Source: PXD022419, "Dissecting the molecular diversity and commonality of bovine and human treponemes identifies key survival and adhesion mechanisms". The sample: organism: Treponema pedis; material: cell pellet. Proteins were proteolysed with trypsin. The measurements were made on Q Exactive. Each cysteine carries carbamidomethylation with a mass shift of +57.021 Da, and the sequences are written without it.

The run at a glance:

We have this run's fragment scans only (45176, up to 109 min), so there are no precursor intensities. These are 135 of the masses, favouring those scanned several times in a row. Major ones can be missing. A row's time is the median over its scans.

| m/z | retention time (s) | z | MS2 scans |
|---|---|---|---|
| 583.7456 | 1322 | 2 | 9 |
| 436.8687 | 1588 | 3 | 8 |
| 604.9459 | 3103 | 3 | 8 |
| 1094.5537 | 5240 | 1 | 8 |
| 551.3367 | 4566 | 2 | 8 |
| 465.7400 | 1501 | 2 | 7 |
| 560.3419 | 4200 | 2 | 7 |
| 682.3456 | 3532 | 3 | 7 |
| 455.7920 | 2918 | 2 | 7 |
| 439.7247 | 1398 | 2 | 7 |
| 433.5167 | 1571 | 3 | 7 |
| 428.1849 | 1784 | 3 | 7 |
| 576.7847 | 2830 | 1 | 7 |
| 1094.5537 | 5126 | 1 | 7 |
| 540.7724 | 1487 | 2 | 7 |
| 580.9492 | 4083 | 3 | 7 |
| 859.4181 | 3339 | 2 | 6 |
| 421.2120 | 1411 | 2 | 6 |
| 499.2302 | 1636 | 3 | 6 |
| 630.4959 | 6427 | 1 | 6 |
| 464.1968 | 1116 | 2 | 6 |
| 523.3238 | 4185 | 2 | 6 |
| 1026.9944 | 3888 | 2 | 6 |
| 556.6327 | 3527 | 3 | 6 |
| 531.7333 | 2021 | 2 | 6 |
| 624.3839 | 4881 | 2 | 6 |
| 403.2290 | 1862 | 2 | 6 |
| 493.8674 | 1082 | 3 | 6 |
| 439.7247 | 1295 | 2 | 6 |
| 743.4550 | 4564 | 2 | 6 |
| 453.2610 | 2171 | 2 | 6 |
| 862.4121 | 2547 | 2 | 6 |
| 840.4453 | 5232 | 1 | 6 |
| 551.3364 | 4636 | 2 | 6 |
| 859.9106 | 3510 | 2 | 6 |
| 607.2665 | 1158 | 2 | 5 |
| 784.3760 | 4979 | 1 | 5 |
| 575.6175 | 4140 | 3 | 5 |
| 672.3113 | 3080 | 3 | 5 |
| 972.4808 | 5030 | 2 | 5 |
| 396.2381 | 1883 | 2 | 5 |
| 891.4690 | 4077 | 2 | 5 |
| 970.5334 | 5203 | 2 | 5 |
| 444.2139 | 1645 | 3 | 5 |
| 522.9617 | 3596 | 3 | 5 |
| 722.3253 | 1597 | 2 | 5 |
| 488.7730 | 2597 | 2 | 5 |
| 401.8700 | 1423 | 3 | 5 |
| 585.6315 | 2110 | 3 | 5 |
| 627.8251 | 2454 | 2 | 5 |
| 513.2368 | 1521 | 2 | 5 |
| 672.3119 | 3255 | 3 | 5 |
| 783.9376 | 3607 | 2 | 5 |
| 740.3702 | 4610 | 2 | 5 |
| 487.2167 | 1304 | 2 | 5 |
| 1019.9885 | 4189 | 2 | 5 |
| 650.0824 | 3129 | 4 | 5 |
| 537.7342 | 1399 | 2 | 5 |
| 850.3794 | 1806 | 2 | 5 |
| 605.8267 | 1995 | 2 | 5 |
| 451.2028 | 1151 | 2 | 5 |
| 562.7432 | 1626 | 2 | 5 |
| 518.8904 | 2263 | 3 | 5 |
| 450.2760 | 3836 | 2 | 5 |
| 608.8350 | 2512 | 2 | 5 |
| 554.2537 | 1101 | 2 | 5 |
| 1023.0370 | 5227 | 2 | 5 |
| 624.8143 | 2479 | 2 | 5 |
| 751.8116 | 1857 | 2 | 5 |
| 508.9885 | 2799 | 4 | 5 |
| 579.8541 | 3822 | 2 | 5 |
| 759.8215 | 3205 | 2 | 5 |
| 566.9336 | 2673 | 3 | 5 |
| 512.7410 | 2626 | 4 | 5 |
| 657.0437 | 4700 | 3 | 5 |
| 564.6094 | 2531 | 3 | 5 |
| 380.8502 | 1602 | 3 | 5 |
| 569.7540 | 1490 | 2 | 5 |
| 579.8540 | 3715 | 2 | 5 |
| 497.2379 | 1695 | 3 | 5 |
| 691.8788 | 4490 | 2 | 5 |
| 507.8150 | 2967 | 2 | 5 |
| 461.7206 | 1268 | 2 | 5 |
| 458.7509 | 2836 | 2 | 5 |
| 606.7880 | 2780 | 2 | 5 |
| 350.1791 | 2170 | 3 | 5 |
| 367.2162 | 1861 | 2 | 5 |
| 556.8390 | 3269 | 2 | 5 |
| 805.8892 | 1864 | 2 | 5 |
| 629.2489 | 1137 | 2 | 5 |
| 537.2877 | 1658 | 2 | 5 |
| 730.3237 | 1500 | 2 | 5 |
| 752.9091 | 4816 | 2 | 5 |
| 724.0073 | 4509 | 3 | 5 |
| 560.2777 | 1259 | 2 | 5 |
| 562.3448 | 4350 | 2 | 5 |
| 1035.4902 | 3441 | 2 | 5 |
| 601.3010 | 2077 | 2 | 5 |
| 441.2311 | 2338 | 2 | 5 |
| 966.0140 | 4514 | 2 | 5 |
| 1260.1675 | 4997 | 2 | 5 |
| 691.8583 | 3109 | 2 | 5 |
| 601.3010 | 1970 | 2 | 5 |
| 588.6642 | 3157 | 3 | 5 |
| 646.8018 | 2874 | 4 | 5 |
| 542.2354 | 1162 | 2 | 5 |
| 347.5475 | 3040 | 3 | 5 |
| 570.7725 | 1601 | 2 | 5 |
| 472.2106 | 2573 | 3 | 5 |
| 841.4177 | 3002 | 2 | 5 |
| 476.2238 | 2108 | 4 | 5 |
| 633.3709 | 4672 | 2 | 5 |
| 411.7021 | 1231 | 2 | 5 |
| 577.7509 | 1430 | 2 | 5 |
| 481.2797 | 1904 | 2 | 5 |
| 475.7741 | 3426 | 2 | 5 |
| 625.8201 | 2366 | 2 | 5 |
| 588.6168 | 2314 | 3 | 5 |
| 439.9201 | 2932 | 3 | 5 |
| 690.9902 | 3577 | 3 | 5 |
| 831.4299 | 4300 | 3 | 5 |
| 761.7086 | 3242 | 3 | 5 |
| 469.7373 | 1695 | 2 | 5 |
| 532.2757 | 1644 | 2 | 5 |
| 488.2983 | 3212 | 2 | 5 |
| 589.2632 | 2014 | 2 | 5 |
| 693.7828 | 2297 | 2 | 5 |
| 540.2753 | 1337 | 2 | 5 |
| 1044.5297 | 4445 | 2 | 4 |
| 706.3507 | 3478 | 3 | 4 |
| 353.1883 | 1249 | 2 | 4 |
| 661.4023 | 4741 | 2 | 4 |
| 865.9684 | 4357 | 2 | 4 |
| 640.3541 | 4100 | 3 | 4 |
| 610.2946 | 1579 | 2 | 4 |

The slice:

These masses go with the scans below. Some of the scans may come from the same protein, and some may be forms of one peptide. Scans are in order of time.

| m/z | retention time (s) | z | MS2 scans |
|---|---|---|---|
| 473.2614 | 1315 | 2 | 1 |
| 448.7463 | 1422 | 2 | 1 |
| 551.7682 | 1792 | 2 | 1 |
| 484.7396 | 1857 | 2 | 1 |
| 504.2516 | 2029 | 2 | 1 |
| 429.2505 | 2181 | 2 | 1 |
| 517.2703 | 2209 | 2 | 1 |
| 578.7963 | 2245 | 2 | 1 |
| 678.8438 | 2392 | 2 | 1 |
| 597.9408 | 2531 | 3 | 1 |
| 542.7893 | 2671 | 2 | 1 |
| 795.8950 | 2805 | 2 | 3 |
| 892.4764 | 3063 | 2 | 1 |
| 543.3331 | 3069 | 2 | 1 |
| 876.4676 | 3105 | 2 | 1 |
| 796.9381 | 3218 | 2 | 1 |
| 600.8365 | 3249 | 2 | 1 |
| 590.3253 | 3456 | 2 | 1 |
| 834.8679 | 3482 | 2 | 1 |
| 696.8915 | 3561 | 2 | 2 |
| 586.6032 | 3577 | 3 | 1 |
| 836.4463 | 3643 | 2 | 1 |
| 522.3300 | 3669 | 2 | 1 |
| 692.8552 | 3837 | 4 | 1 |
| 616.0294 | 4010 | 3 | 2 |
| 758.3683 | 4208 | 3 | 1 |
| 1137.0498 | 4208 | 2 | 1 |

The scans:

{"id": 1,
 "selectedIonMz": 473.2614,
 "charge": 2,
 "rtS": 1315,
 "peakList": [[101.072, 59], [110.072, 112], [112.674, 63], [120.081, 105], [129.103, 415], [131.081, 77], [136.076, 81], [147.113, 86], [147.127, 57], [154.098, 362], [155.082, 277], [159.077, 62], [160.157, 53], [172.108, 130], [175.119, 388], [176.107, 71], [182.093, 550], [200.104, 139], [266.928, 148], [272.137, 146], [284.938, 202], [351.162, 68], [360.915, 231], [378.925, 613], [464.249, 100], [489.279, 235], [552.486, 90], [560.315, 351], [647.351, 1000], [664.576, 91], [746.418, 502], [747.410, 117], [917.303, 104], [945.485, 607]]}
Proposed sequence: QAVSASLNR
Probability correct: 0.99
Protein: Solute-binding family 5 protein (TPE_0986, S5ZLM5, Treponema pedis)
Fragment ions: a1 at 101.07, internal-SA-CO at 131.08, internal-SA at 159.08, a2 at 172.11, y1 at 175.12, b2-H2O at 182.09, b2 at 200.10, y2-NH3 at 272.14, y4 at 489.28, y5 at 560.32, y6 at 647.35, y7 at 746.42

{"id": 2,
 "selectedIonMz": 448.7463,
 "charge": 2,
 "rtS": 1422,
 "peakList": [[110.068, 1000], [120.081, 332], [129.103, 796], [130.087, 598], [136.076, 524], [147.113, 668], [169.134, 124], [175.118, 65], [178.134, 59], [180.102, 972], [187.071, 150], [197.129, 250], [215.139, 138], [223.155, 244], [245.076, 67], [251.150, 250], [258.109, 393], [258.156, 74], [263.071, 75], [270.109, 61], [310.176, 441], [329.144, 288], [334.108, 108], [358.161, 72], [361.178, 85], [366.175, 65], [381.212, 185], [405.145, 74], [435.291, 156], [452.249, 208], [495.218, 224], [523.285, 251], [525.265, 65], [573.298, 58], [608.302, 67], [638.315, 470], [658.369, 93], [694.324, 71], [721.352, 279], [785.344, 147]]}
Proposed sequence: HLDELAAK
Probability correct: 0.70
Protein: Solute-binding family 5 protein (TPE_0986, S5ZLM5, Treponema pedis), if the peptide is right
Fragment ions: y1-H2O at 129.10, y1-NH3 at 130.09, y1 at 147.11, a2 at 223.16, b2 at 251.15, internal-LDE at 358.16, b3 at 366.18, b4 at 495.22, b5 at 608.30
Another precursor seems to contribute: LM(+15.99)DAAAYK, 2+, precursor 449.72. Ions: y2 at 310.18, y3 at 381.21, y4 at 452.25, y5 at 523.29, y6 at 638.32, y7 at 785.34

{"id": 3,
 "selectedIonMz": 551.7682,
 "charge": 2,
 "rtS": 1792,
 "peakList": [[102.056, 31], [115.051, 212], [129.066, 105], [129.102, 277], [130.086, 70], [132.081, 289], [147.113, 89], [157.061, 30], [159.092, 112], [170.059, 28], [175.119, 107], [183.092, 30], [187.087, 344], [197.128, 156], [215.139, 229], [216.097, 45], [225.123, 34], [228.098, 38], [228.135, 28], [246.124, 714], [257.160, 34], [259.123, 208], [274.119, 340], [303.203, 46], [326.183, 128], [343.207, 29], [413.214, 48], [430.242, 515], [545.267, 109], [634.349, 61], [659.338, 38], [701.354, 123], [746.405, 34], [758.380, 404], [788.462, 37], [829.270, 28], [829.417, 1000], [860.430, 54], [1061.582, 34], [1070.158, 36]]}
Proposed sequence: SWAGGVDSPAR
Probability correct: 0.99
Protein: Solute-binding family 5 protein (TPE_0986, S5ZLM5, Treponema pedis)
Fragment ions: internal-GG at 115.05, internal-AG at 129.07, W immonium at 159.09, y1 at 175.12, a2 at 246.12, b2 at 274.12, y3-NH3 at 326.18, y3 at 343.21, y4-NH3 at 413.21, y4 at 430.24, y5 at 545.27, y7 at 701.35, y8 at 758.38, y9 at 829.42

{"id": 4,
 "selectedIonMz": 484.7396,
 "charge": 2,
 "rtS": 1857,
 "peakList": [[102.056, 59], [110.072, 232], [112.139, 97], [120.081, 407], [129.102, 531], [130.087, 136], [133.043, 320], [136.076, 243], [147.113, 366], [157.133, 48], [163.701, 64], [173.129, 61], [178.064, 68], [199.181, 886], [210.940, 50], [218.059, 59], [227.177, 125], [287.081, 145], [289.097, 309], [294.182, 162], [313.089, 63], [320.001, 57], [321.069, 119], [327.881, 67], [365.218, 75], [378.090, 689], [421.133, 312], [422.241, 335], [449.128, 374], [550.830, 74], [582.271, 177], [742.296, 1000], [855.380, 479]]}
Proposed sequence: IICCGAFK
Probability correct: 0.99
Protein: Solute-binding family 5 protein (TPE_0986, S5ZLM5, Treponema pedis)
Fragment ions: F immonium at 120.08, y1-H2O at 129.10, y1-NH3 at 130.09, C(cam) immonium at 133.04, y1 at 147.11, a2 at 199.18, internal-CG at 218.06, b2 at 227.18, internal-CGA at 289.10, y2 at 294.18, internal-CC at 321.07, y3 at 365.22, internal-CCG at 378.09, y4 at 422.24, internal-CCGA at 449.13, y5 at 582.27, y6 at 742.30, y7 at 855.38

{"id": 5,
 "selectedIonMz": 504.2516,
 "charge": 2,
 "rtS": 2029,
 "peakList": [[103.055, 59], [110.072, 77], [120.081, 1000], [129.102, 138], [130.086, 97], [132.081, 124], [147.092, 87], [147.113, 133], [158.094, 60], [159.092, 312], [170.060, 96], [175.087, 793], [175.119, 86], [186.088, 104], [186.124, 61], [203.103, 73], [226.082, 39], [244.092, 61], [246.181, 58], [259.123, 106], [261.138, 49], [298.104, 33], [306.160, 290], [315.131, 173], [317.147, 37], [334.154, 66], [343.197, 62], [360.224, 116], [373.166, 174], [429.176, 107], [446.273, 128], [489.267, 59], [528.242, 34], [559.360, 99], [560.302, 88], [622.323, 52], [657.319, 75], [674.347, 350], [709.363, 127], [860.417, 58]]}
Proposed sequence: FWNAENVK
Probability correct: 0.99
Protein: Solute-binding family 5 protein (TPE_0986, S5ZLM5, Treponema pedis)
Fragment ions: F immonium at 120.08, y1-H2O at 129.10, y1-NH3 at 130.09, y1 at 147.11, W immonium at 159.09, internal-NA at 186.09, internal-EN-H2O at 226.08, internal-EN at 244.09, y2 at 246.18, a2 at 306.16, internal-NAE at 315.13, b2 at 334.15, y3-NH3 at 343.20, y3 at 360.22, internal-NAEN at 429.18, y4 at 489.27, y5 at 560.30, y6-NH3 at 657.32, y6 at 674.35, y7 at 860.42

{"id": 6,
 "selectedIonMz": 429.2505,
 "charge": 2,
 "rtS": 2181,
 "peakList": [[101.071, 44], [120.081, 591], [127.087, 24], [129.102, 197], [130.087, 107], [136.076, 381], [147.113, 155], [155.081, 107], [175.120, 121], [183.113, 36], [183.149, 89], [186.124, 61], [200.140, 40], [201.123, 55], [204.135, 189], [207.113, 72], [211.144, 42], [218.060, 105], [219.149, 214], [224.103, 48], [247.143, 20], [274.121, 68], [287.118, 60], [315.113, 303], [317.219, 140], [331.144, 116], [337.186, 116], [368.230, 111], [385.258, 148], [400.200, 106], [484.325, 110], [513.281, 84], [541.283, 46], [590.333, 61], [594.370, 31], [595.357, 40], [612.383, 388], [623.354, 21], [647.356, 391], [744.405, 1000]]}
Proposed sequence: IPGCILGK
Probability correct: 0.99
Protein: Cobalt chelatase (cbiK, S5ZZG8, Treponema pedis)
Fragment ions: y1-H2O at 129.10, y1-NH3 at 130.09, y1 at 147.11, a2 at 183.15, y2-H2O at 186.12, y2 at 204.14, b2 at 211.14, internal-PGC at 315.11, y3 at 317.22, internal-GCI at 331.14, b5 at 541.28, y5 at 590.33, y6 at 647.36, y7 at 744.41

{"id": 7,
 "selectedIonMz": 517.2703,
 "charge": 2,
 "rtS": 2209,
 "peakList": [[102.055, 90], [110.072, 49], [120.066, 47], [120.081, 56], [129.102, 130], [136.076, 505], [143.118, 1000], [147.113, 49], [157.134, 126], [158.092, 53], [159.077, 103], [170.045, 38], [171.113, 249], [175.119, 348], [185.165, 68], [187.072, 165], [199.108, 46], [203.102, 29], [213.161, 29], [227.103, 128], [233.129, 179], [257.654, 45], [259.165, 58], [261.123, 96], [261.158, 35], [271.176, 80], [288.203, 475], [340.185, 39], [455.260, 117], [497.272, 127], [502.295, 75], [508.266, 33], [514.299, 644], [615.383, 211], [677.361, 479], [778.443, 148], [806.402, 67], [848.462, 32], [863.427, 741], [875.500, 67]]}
Proposed sequence: GLGEYPEIR
Probability correct: 0.99
Protein: Cobalt chelatase (cbiK, S5ZZG8, Treponema pedis)
Fragment ions: E immonium at 102.06, Y immonium at 136.08, a2 at 143.12, y1-NH3 at 158.09, b2 at 171.11, y1 at 175.12, internal-GE at 187.07, internal-PE-CO at 199.11, internal-PE at 227.10, internal-YP-CO at 233.13, y4++ at 257.65, internal-YP at 261.12, y2-NH3 at 271.18, y2 at 288.20, internal-PEI at 340.19, y4-NH3 at 497.27, parent-H2O++ at 508.27, y4 at 514.30, y5 at 677.36, y6 at 806.40, y7 at 863.43
Another precursor seems to contribute: GTPYLVVER, 2+, precursor 517.29. Ions: b2 at 159.08, y4 at 502.30, y5 at 615.38, y6 at 778.44, y7 at 875.50

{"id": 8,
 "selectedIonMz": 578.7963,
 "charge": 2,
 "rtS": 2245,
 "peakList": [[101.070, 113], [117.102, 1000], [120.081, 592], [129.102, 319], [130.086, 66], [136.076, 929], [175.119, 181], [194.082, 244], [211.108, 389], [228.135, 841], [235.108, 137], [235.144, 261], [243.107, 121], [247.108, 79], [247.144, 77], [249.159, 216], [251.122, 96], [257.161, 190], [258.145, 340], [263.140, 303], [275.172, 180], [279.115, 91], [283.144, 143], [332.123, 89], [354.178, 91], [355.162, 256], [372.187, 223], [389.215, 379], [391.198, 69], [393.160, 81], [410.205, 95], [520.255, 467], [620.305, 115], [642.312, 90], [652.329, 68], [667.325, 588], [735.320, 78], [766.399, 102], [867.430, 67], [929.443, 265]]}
Proposed sequence: VQYVFMNQK
Probability correct: 0.99
Protein: Solute-binding family 5 protein (TPE_0986, S5ZLM5, Treponema pedis)
Fragment ions: Q immonium at 101.07, F immonium at 120.08, y1-H2O at 129.10, y1-NH3 at 130.09, Y immonium at 136.08, b2-NH3 at 211.11, b2 at 228.14, internal-YV-CO at 235.14, internal-NQ at 243.11, internal-VF at 247.14, internal-FM-CO at 251.12, y2-H2O at 257.16, y2-NH3 at 258.15, internal-YV at 263.14, y2 at 275.17, internal-FM at 279.12, y3-NH3 at 372.19, y3 at 389.22, b3 at 391.20, internal-FMN at 393.16, internal-YVF at 410.21, y4 at 520.26, b5-NH3 at 620.31, y5 at 667.33, y6 at 766.40

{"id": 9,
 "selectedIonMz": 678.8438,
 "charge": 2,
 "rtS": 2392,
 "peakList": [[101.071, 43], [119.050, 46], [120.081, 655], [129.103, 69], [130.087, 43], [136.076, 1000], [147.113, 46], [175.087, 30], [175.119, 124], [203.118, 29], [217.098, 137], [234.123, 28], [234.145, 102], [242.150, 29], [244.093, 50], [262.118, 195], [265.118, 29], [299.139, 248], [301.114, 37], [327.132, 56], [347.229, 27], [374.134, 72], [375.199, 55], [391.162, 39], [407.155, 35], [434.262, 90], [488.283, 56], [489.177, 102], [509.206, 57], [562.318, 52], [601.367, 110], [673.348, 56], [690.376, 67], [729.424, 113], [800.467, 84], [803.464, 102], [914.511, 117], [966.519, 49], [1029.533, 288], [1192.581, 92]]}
Proposed sequence: FNEYLQQSLSK
Probability correct: 0.99
Protein: Solute-binding family 5 protein (TPE_0986, S5ZLM5, Treponema pedis)
Fragment ions: Q immonium at 101.07, F immonium at 120.08, y1-H2O at 129.10, y1-NH3 at 130.09, Y immonium at 136.08, y1 at 147.11, a2 at 234.12, y2 at 234.15, internal-LQ at 242.15, internal-NE at 244.09, b2 at 262.12, y3 at 347.23, b3-NH3 at 374.13, b3 at 391.16, internal-NEY at 407.16, y4 at 434.26, y5 at 562.32, y6-NH3 at 673.35, y6 at 690.38, y7 at 803.46, y8 at 966.52
Another precursor seems to contribute: YYDNAQLLAER, 2+, precursor 678.33. Ions: y1 at 175.12, b2 at 327.13, y3 at 375.20, y4 at 488.28, y5 at 601.37, y6 at 729.42, y7 at 800.47, y8 at 914.51, y9 at 1029.53

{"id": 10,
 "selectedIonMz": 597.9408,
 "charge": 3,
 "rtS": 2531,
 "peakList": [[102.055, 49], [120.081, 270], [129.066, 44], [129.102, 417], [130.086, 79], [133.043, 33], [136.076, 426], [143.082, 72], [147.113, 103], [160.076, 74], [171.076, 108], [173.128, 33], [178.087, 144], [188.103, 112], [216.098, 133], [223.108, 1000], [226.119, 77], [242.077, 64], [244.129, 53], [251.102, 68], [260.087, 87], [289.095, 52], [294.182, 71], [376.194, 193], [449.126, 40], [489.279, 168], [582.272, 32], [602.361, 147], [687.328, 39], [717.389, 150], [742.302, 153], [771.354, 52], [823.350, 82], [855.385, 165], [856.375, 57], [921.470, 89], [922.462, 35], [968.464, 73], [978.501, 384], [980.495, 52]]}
Against scan 4, this peptide measures about 823.34 Da heavier. The peaks in common include scan 4's y1, y2, y5, y6 and y7.
Proposed sequence: SYGSDADKIICCGAFK
Probability correct: 0.90
Protein: Solute-binding family 5 protein (TPE_0986, S5ZLM5, Treponema pedis)
Fragment ions: F immonium at 120.08, internal-GA at 129.07, y1-H2O at 129.10, y1-NH3 at 130.09, C(cam) immonium at 133.04, Y immonium at 136.08, y1 at 147.11, a2 at 223.11, internal-GSD-H2O at 242.08, internal-DK at 244.13, b2 at 251.10, internal-GSD at 260.09, internal-CGA at 289.10, y2 at 294.18, internal-CCGA at 449.13, y5 at 582.27, y6 at 742.30, y14++ at 771.35, b15++ at 823.35, y7 at 855.39, y8 at 968.46
Another precursor seems to contribute: NTGGFDIIGSGR, 2+, precursor 597.30. Ions: b2 at 216.10, y4 at 376.19, y5 at 489.28, y6 at 602.36, y7 at 717.39, y10 at 978.50

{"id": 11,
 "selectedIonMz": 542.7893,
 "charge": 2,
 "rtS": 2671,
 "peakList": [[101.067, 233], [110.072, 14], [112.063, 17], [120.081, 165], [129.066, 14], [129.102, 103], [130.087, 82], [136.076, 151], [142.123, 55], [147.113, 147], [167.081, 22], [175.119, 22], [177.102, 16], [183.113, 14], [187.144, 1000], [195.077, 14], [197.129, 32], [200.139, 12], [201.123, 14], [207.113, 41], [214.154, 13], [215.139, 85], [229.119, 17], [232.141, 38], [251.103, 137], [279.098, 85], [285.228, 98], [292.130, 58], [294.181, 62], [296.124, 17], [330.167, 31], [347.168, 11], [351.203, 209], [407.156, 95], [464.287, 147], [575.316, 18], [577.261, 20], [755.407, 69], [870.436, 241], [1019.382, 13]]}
Proposed sequence: TLDYQIGFK
Probability correct: 0.99
Protein: Solute-binding family 5 protein (TPE_0986, S5ZLM5, Treponema pedis)
Fragment ions: F immonium at 120.08, y1-H2O at 129.10, y1-NH3 at 130.09, Y immonium at 136.08, y1 at 147.11, a2 at 187.14, b2-H2O at 197.13, internal-LD-CO at 201.12, b2 at 215.14, internal-LD at 229.12, internal-DY-CO at 251.10, internal-DY at 279.10, internal-YQ at 292.13, y2 at 294.18, b3 at 330.17, y3 at 351.20, internal-DYQ at 407.16, y4 at 464.29, y5-NH3 at 575.32, y6 at 755.41, y7 at 870.44

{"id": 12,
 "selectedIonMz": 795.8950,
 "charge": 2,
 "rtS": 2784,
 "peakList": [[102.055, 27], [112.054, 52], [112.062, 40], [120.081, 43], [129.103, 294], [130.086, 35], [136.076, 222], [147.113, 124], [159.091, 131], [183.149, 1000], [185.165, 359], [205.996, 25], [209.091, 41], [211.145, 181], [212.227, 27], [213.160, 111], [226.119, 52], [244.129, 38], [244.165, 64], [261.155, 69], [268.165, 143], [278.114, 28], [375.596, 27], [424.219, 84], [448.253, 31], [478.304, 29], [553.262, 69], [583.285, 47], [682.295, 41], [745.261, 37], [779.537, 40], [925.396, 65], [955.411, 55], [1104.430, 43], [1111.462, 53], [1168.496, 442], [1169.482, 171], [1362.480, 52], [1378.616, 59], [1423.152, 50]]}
Proposed sequence: IVPIGWENEEYNK
Probability correct: 0.99
Protein: Solute-binding family 5 protein (TPE_0986, S5ZLM5, Treponema pedis)
Fragment ions: E immonium at 102.06, y1-H2O at 129.10, y1-NH3 at 130.09, Y immonium at 136.08, y1 at 147.11, W immonium at 159.09, internal-PI-CO at 183.15, a2 at 185.17, internal-PI at 211.15, b2 at 213.16, y2-NH3 at 244.13, y2 at 261.16, internal-PIG at 268.17, internal-YN at 278.11, y3 at 424.22, y4 at 553.26, internal-PIGWE at 583.29, y5 at 682.30, y7 at 925.40, y8 at 1111.46, y9 at 1168.50, y11 at 1378.62

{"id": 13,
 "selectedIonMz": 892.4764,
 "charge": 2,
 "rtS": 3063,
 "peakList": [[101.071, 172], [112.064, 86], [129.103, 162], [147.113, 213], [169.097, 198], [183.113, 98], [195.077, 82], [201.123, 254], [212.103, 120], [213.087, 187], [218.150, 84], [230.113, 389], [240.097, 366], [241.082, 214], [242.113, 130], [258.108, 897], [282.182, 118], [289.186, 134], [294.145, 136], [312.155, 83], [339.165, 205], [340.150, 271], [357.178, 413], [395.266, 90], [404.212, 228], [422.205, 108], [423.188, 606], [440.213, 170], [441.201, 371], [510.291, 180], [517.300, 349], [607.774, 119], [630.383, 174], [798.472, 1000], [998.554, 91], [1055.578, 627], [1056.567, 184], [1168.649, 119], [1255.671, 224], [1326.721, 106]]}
Proposed sequence: QEVTASLGAEPAILDAAK
Probability correct: 0.99
Protein: Solute-binding family 5 protein (TPE_0986, S5ZLM5, Treponema pedis)
Fragment ions: a1 at 101.07, y1-H2O at 129.10, y1 at 147.11, internal-PA at 169.10, y2-NH3 at 201.12, y2 at 218.15, a2 at 230.11, b2-H2O at 240.10, b2-NH3 at 241.08, b2 at 258.11, internal-PAI at 282.18, y3 at 289.19, b3-H2O at 339.17, b3-NH3 at 340.15, b3 at 357.18, internal-PAIL at 395.27, y4 at 404.21, b4-H2O at 440.21, b4-NH3 at 441.20, internal-PAILD at 510.29, y5 at 517.30, y6 at 630.38, y8 at 798.47, y10 at 998.55, y11 at 1055.58, y12 at 1168.65, y13 at 1255.67, y14 at 1326.72

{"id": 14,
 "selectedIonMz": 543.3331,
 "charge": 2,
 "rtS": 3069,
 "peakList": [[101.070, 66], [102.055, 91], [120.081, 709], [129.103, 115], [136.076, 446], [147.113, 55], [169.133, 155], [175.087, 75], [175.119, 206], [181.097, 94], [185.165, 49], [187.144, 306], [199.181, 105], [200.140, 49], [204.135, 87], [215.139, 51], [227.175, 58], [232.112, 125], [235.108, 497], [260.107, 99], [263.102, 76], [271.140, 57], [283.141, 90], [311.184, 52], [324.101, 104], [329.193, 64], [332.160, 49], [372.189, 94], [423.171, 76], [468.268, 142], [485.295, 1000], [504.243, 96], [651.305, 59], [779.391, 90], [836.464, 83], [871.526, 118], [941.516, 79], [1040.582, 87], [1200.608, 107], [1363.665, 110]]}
Proposed sequence: TLGVNIILDK
Probability correct: 0.60
Protein: Solute-binding family 5 protein (TPE_0986, S5ZLM5, Treponema pedis), if the peptide is right
Fragment ions: y1-H2O at 129.10, y1 at 147.11, a2 at 187.14, b2 at 215.14, y8 at 871.53
Another precursor seems to contribute: DFYCVILDDPGRR, 3+, precursor 542.60. Ions: y1 at 175.12, b2 at 263.10, y4 at 485.30, y8 at 941.52, y9 at 1040.58, y10 at 1200.61

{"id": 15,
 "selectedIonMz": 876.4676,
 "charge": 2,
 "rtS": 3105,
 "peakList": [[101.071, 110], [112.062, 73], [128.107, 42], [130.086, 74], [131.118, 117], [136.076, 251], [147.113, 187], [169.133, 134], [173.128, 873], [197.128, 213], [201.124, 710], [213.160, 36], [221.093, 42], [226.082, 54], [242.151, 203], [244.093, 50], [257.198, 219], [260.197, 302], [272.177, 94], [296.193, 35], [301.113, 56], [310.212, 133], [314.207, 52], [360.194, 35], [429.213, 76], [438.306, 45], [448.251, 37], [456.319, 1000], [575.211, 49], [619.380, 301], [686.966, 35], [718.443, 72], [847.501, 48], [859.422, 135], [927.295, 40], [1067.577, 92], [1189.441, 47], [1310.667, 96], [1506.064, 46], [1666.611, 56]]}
Proposed sequence: TVLQNEGYEVYPVLK
Probability correct: 0.99
Protein: Cobalt chelatase (cbiK, S5ZZG8, Treponema pedis)
Fragment ions: Q immonium at 101.07, y1-NH3 at 130.09, Y immonium at 136.08, y1 at 147.11, internal-PV-CO at 169.13, a2 at 173.13, internal-PV at 197.13, b2 at 201.12, internal-VL at 213.16, internal-GY at 221.09, internal-NE-H2O at 226.08, internal-LQ at 242.15, internal-NE at 244.09, y2 at 260.20, b3-H2O at 296.19, internal-NEG at 301.11, internal-PVL at 310.21, b3 at 314.21, internal-VYP at 360.19, y4-H2O at 438.31, y4 at 456.32, y5 at 619.38, y6 at 718.44, y7 at 847.50, y9 at 1067.58, y11 at 1310.67

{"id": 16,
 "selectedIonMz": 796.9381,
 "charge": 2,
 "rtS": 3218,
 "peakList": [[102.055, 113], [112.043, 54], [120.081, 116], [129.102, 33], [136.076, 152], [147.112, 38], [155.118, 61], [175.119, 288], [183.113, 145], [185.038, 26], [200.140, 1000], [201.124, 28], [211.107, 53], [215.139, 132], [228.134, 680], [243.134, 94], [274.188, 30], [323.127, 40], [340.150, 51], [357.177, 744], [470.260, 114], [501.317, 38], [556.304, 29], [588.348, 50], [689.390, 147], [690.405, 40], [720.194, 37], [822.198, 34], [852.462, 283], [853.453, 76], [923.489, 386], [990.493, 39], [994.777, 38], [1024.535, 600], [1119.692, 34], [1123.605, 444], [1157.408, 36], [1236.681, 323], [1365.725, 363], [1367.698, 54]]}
Proposed sequence: NIEIVTAYTSNIVR
Probability correct: 0.99
Protein: Cobalt chelatase (cbiK, S5ZZG8, Treponema pedis)
Fragment ions: E immonium at 102.06, Y immonium at 136.08, y1 at 175.12, internal-VT-H2O at 183.11, a2 at 200.14, internal-VT at 201.12, b2-NH3 at 211.11, internal-IE-CO at 215.14, b2 at 228.13, internal-IE at 243.13, y2 at 274.19, b3-NH3 at 340.15, b3 at 357.18, b4 at 470.26, y4 at 501.32, y5 at 588.35, y6 at 689.39, y7 at 852.46, y8 at 923.49, y9 at 1024.54, y10 at 1123.61, y11 at 1236.68, y12 at 1365.73

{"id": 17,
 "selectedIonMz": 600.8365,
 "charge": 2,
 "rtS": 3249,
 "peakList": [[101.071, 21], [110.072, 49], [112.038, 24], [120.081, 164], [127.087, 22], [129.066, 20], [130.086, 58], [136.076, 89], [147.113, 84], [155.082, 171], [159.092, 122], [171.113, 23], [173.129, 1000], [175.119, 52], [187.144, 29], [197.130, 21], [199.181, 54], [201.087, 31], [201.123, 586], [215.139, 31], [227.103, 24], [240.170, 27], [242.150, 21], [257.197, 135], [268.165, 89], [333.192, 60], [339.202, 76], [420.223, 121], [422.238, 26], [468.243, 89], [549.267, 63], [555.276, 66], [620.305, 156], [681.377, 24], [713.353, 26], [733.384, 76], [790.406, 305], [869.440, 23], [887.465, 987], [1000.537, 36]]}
Proposed sequence: SILPGIAESWK
Probability correct: 0.99
Protein: Solute-binding family 5 protein (TPE_0986, S5ZLM5, Treponema pedis)
Fragment ions: internal-PG-CO at 127.09, y1-NH3 at 130.09, y1 at 147.11, internal-PG at 155.08, W immonium at 159.09, internal-GI at 171.11, a2 at 173.13, internal-AE at 201.09, b2 at 201.12, internal-GIA at 242.15, internal-LPG at 268.17, y2 at 333.19, internal-PGIA at 339.20, y3 at 420.22, internal-PGIAE at 468.24, y4 at 549.27, internal-PGIAES at 555.28, y5 at 620.31, y6 at 733.38, y7 at 790.41, y8 at 887.47, y9 at 1000.54

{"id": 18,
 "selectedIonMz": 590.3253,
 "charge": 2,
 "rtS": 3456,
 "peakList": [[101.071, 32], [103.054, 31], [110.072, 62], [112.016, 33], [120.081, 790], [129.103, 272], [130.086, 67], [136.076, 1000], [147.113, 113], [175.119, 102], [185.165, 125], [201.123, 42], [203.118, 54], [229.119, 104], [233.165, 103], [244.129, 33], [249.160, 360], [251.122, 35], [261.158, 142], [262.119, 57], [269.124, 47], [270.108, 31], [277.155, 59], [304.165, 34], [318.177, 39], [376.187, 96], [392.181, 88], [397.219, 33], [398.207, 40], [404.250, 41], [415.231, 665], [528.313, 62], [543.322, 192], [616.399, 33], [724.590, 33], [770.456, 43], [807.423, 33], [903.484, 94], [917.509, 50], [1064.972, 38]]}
Proposed sequence: YLDLFLPGNK
Probability correct: 0.99
Protein: Solute-binding family 5 protein (TPE_0986, S5ZLM5, Treponema pedis)
Fragment ions: F immonium at 120.08, y1-H2O at 129.10, y1-NH3 at 130.09, Y immonium at 136.08, y1 at 147.11, internal-LD-CO at 201.12, internal-LD at 229.12, y2-NH3 at 244.13, a2 at 249.16, y2 at 261.16, internal-PGN at 269.12, b2 at 277.16, y3 at 318.18, internal-DLF at 376.19, b3 at 392.18, y4-H2O at 397.22, y4-NH3 at 398.21, y4 at 415.23, y5 at 528.31, y8 at 903.48

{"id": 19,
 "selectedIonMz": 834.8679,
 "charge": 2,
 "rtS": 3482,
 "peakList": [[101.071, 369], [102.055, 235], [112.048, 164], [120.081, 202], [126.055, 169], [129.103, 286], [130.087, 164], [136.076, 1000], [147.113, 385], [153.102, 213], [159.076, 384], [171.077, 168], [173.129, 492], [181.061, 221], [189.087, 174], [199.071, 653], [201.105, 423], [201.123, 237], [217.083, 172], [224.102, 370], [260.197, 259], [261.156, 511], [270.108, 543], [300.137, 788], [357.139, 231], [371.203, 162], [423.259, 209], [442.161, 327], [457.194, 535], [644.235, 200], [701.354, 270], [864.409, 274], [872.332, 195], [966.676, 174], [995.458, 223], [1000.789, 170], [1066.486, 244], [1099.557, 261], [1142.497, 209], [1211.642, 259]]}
Proposed sequence: ESASPMAMYYDYIK
Probability correct: 0.99
Protein: Solute-binding family 5 protein (TPE_0986, S5ZLM5, Treponema pedis)
Fragment ions: a1 at 102.06, y1-H2O at 129.10, y1-NH3 at 130.09, Y immonium at 136.08, y1 at 147.11, internal-SA at 159.08, a2 at 189.09, b2-H2O at 199.07, b2 at 217.08, y2 at 260.20, b3-H2O at 270.11, internal-PMA at 300.14, b4-H2O at 357.14, y3 at 423.26, internal-YYD at 442.16, y5 at 701.35, y6 at 864.41, y7 at 995.46, y8 at 1066.49

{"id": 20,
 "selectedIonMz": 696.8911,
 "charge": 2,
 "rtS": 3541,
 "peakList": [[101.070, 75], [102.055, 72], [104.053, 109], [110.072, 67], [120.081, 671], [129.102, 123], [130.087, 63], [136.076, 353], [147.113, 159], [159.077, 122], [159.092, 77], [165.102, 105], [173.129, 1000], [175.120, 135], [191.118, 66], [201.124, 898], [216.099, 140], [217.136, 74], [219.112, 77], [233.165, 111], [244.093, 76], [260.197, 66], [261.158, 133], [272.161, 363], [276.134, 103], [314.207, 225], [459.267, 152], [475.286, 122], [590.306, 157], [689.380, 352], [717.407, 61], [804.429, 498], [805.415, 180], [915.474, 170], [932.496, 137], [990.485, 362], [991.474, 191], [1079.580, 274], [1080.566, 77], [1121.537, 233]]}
Proposed sequence: SLIFQSLENTIK
Probability correct: 0.99
Protein: Cobalt chelatase (cbiK, S5ZZG8, Treponema pedis)
Fragment ions: Q immonium at 101.07, E immonium at 102.06, F immonium at 120.08, y1-H2O at 129.10, y1-NH3 at 130.09, y1 at 147.11, a2 at 173.13, b2 at 201.12, internal-QS at 216.10, internal-IF-CO at 233.17, internal-EN at 244.09, y2 at 260.20, internal-IF at 261.16, internal-FQ at 276.13, b3 at 314.21, y4 at 475.29, y6 at 717.41, y8-NH3 at 915.47, y8 at 932.50, y9 at 1079.58
Another precursor seems to contribute: SAIMWDVMGGVAR, 2+, precursor 696.84. Ions: b2 at 159.08, y1 at 175.12, b3 at 272.16, y5 at 459.27, y6 at 590.31, y7 at 689.38, y9 at 990.49

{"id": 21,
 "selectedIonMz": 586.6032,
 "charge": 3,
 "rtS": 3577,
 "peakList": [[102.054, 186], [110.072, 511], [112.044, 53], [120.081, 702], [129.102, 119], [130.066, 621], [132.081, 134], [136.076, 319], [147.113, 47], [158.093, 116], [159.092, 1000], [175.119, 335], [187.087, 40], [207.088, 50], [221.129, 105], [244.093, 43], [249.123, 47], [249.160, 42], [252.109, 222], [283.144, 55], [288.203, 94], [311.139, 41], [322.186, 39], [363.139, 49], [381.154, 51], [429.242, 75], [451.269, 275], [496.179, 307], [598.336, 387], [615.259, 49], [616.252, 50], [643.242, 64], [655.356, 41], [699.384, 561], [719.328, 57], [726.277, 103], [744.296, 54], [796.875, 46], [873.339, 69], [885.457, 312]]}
Proposed sequence: HNEDFTEWTFYLR
Probability correct: 0.99
Protein: Solute-binding family 5 protein (TPE_0986, S5ZLM5, Treponema pedis)
Fragment ions: E immonium at 102.05, H immonium at 110.07, F immonium at 120.08, Y immonium at 136.08, y1-NH3 at 158.09, W immonium at 159.09, y1 at 175.12, internal-FT-CO at 221.13, internal-NE at 244.09, internal-FT at 249.12, b2 at 252.11, internal-FY-CO at 283.14, y2 at 288.20, internal-FY at 311.14, b3-H2O at 363.14, b3 at 381.15, y3 at 451.27, b4 at 496.18, y4 at 598.34, b5 at 643.24, y5 at 699.38, b6-H2O at 726.28, b6 at 744.30, b7 at 873.34, y6 at 885.46

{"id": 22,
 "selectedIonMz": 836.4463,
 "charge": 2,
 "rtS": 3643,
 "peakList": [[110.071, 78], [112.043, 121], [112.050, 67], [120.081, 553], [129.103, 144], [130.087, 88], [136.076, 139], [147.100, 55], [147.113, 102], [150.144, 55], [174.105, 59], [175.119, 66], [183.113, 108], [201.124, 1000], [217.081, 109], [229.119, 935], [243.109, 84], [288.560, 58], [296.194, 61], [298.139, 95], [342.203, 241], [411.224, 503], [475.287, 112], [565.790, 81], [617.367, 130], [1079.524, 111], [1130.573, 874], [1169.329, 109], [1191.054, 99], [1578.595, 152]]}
Proposed sequence: DLISIPSAEEAASQLK
Probability correct: 0.90
Protein: Cobalt chelatase (cbiK, S5ZZG8, Treponema pedis)
Fragment ions: y1-H2O at 129.10, y1-NH3 at 130.09, y1 at 147.11, a2 at 201.12, b2 at 229.12, b3 at 342.20, b4-H2O at 411.22, y4 at 475.29, y11++ at 565.79, y6 at 617.37, y11 at 1130.57

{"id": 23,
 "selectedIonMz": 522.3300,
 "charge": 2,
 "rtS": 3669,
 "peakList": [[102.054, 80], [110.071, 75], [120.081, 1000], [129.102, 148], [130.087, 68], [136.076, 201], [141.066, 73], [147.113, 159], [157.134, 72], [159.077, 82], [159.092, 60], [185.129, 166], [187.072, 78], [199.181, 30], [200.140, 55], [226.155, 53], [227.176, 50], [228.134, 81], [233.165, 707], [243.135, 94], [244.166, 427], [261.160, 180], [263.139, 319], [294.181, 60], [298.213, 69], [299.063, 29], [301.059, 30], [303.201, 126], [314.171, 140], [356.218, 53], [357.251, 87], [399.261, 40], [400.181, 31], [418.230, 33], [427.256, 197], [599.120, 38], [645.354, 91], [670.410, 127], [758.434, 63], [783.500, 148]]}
Proposed sequence: FILALELPK
Probability correct: 0.99
Protein: Cobalt chelatase (cbiK, S5ZZG8, Treponema pedis)
Fragment ions: E immonium at 102.05, F immonium at 120.08, y1-H2O at 129.10, y1-NH3 at 130.09, y1 at 147.11, internal-LA-CO at 157.13, internal-LA at 185.13, internal-IL-CO at 199.18, y2-H2O at 226.16, internal-IL at 227.18, a2 at 233.17, internal-LE at 243.14, y2 at 244.17, b2 at 261.16, internal-ILA at 298.21, internal-ALE at 314.17, internal-LEL at 356.22, y3 at 357.25, internal-LALE at 427.26, y6 at 670.41, y7 at 783.50

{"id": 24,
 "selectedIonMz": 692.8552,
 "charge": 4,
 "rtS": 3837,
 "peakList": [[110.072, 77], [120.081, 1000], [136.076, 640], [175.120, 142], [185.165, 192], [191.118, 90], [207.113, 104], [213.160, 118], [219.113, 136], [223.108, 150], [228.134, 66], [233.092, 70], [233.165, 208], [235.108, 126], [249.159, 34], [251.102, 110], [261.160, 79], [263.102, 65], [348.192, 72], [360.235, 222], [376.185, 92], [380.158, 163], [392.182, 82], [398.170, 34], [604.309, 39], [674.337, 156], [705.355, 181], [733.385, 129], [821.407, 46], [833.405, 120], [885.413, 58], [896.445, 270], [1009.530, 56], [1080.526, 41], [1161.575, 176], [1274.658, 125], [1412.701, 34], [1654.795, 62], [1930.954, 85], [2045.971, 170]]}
Proposed sequence: YSFIVLDYINEHLTNIQTEDGKR
Probability correct: 0.99
Protein: Solute-binding family 5 protein (TPE_0986, S5ZLM5, Treponema pedis)
Fragment ions: H immonium at 110.07, F immonium at 120.08, Y immonium at 136.08, y1 at 175.12, internal-IV-CO at 185.17, internal-SF-CO at 207.11, internal-IV at 213.16, a2 at 223.11, internal-IN at 228.13, b2-H2O at 233.09, internal-FI-CO at 233.17, internal-SF at 235.11, b2 at 251.10, internal-FI at 261.16, internal-SFI at 348.19, y3 at 360.24, b3-H2O at 380.16, internal-LDY at 392.18, b3 at 398.17, y5 at 604.31, y6 at 705.36, y7 at 833.41, y10 at 1161.58, y11 at 1274.66, y14 at 1654.80, y16 at 1930.95, y17 at 2045.97

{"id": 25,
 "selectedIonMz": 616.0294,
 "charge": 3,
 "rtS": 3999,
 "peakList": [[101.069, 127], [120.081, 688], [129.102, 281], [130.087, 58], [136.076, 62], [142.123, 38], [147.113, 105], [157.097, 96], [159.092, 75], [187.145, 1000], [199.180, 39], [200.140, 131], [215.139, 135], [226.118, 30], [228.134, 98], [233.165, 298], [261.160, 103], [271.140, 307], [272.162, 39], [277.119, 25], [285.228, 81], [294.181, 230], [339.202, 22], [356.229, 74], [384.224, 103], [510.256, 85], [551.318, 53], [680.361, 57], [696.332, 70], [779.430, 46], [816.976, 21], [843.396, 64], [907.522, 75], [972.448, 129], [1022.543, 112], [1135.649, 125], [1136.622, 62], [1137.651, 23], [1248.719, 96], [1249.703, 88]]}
Proposed sequence: TLGVNIILDKVEGTVFK
Probability correct: 0.99
Protein: Solute-binding family 5 protein (TPE_0986, S5ZLM5, Treponema pedis)
Fragment ions: F immonium at 120.08, y1-H2O at 129.10, y1-NH3 at 130.09, y1 at 147.11, internal-GV at 157.10, a2 at 187.15, internal-NI-CO at 200.14, b2 at 215.14, internal-NI at 228.13, internal-GVN at 271.14, b3 at 272.16, y2 at 294.18, internal-LGVN at 384.22, y5 at 551.32, y6 at 680.36, y7 at 779.43, y8 at 907.52, y9 at 1022.54, y11 at 1248.72

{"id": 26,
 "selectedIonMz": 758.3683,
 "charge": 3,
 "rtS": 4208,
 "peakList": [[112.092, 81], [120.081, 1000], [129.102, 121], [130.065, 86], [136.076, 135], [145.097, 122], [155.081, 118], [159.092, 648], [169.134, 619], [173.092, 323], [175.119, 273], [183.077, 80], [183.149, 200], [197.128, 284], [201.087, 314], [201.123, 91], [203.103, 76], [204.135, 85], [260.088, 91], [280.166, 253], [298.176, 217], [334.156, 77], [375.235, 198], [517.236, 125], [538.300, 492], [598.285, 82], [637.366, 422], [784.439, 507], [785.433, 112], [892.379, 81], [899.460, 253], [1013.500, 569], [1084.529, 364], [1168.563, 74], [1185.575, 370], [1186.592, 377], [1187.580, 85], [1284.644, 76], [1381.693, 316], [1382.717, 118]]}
Proposed sequence: EAFWSDGVPVTANDFVYSIR
Probability correct: 0.99
Protein: Solute-binding family 5 protein (TPE_0986, S5ZLM5, Treponema pedis)
Fragment ions: F immonium at 120.08, Y immonium at 136.08, W immonium at 159.09, internal-VP-CO at 169.13, a2 at 173.09, y1 at 175.12, b2-H2O at 183.08, internal-VP at 197.13, b2 at 201.09, internal-VT at 201.12, internal-SDG at 260.09, internal-PVT-H2O at 280.17, internal-PVT at 298.18, internal-FW at 334.16, y3 at 375.24, y4 at 538.30, internal-PVTAND at 598.29, y5 at 637.37, y6 at 784.44, b8 at 892.38, y7 at 899.46, y8 at 1013.50, y9 at 1084.53, y10-NH3 at 1168.56, y10 at 1185.58, y11 at 1284.64, y12 at 1381.69

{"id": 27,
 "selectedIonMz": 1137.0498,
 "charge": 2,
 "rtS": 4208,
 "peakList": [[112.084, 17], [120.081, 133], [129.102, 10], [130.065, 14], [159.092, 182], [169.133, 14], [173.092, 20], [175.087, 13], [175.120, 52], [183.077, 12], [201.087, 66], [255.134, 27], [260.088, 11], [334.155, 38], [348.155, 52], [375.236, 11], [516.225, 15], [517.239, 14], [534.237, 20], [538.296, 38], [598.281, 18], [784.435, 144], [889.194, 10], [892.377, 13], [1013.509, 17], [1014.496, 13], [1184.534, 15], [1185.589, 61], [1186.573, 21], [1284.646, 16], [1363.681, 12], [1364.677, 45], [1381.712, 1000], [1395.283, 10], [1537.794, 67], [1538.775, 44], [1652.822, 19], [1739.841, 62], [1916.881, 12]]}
Same neutral mass as scan 26, at another charge and at about the same time. The peaks in common include scan 26's y1, y3, y4, y6, y8, y10, y11 and y12.
Proposed sequence: EAFWSDGVPVTANDFVYSIR
Probability correct: 0.99
Protein: Solute-binding family 5 protein (TPE_0986, S5ZLM5, Treponema pedis)
Fragment ions: F immonium at 120.08, W immonium at 159.09, a2 at 173.09, y1 at 175.12, b2-H2O at 183.08, b2 at 201.09, internal-SDG at 260.09, internal-FW at 334.16, b3 at 348.16, y3 at 375.24, b4-H2O at 516.23, b4 at 534.24, y4 at 538.30, internal-PVTAND at 598.28, y6 at 784.44, b8 at 892.38, y8 at 1013.51, y10 at 1185.59, y11 at 1284.65, y12-H2O at 1363.68, y12-NH3 at 1364.68, y12 at 1381.71, y14 at 1537.79, y15 at 1652.82, y16 at 1739.84

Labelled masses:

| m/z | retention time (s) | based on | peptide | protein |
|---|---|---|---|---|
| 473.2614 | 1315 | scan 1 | QAVSASLNR | Solute-binding family 5 protein (S5ZLM5) |
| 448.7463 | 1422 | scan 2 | HLDELAAK (uncertain) | Solute-binding family 5 protein (S5ZLM5), if the peptide is right |
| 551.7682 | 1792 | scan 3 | SWAGGVDSPAR | Solute-binding family 5 protein (S5ZLM5) |
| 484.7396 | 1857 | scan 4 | IICCGAFK | Solute-binding family 5 protein (S5ZLM5) |
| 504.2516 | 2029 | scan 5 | FWNAENVK | Solute-binding family 5 protein (S5ZLM5) |
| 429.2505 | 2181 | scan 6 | IPGCILGK | cbiK |
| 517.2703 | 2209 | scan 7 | GLGEYPEIR | cbiK |
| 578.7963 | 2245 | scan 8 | VQYVFMNQK | Solute-binding family 5 protein (S5ZLM5) |
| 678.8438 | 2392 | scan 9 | FNEYLQQSLSK | Solute-binding family 5 protein (S5ZLM5) |
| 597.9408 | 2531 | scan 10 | SYGSDADKIICCGAFK | Solute-binding family 5 protein (S5ZLM5) |
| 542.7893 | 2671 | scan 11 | TLDYQIGFK | Solute-binding family 5 protein (S5ZLM5) |
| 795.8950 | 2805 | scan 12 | IVPIGWENEEYNK | Solute-binding family 5 protein (S5ZLM5) |
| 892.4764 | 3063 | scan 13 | QEVTASLGAEPAILDAAK | Solute-binding family 5 protein (S5ZLM5) |
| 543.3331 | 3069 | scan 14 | TLGVNIILDK (uncertain) | Solute-binding family 5 protein (S5ZLM5), if the peptide is right |
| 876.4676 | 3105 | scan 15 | TVLQNEGYEVYPVLK | cbiK |
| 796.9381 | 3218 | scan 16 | NIEIVTAYTSNIVR | cbiK |
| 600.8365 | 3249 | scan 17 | SILPGIAESWK | Solute-binding family 5 protein (S5ZLM5) |
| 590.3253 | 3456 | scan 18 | YLDLFLPGNK | Solute-binding family 5 protein (S5ZLM5) |
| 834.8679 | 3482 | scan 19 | ESASPMAMYYDYIK | Solute-binding family 5 protein (S5ZLM5) |
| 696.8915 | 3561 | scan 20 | SLIFQSLENTIK | cbiK |
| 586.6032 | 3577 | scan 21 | HNEDFTEWTFYLR | Solute-binding family 5 protein (S5ZLM5) |
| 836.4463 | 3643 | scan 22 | DLISIPSAEEAASQLK | cbiK |
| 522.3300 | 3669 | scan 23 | FILALELPK | cbiK |
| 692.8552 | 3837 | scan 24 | YSFIVLDYINEHLTNIQTEDGKR | Solute-binding family 5 protein (S5ZLM5) |
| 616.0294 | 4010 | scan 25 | TLGVNIILDKVEGTVFK | Solute-binding family 5 protein (S5ZLM5) |
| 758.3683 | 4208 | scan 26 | EAFWSDGVPVTANDFVYSIR | Solute-binding family 5 protein (S5ZLM5) |
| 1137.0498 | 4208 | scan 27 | EAFWSDGVPVTANDFVYSIR | Solute-binding family 5 protein (S5ZLM5) |

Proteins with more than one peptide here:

- Scans 1, 3, 4, 5, 8, 9, 10, 11, 12, 13, 17, 18, 19, 21, 24, 25, 26 and 27: 17 peptides of Solute-binding family 5 protein (TPE_0986, S5ZLM5, Treponema pedis). These scans cover residues 36-53, 58-124, 130-143, 200-215, 233-240, 294-302, 313-321, 403-430 and 435-477 of its 545 residues. Scans 2 and 14 may belong here too.
- Scans 6, 7, 15, 16, 20, 22 and 23: 7 peptides of Cobalt chelatase (cbiK, S5ZZG8, Treponema pedis). These scans cover residues 53-66, 73-88, 113-120, 132-140 and 230-265 of its 271 residues.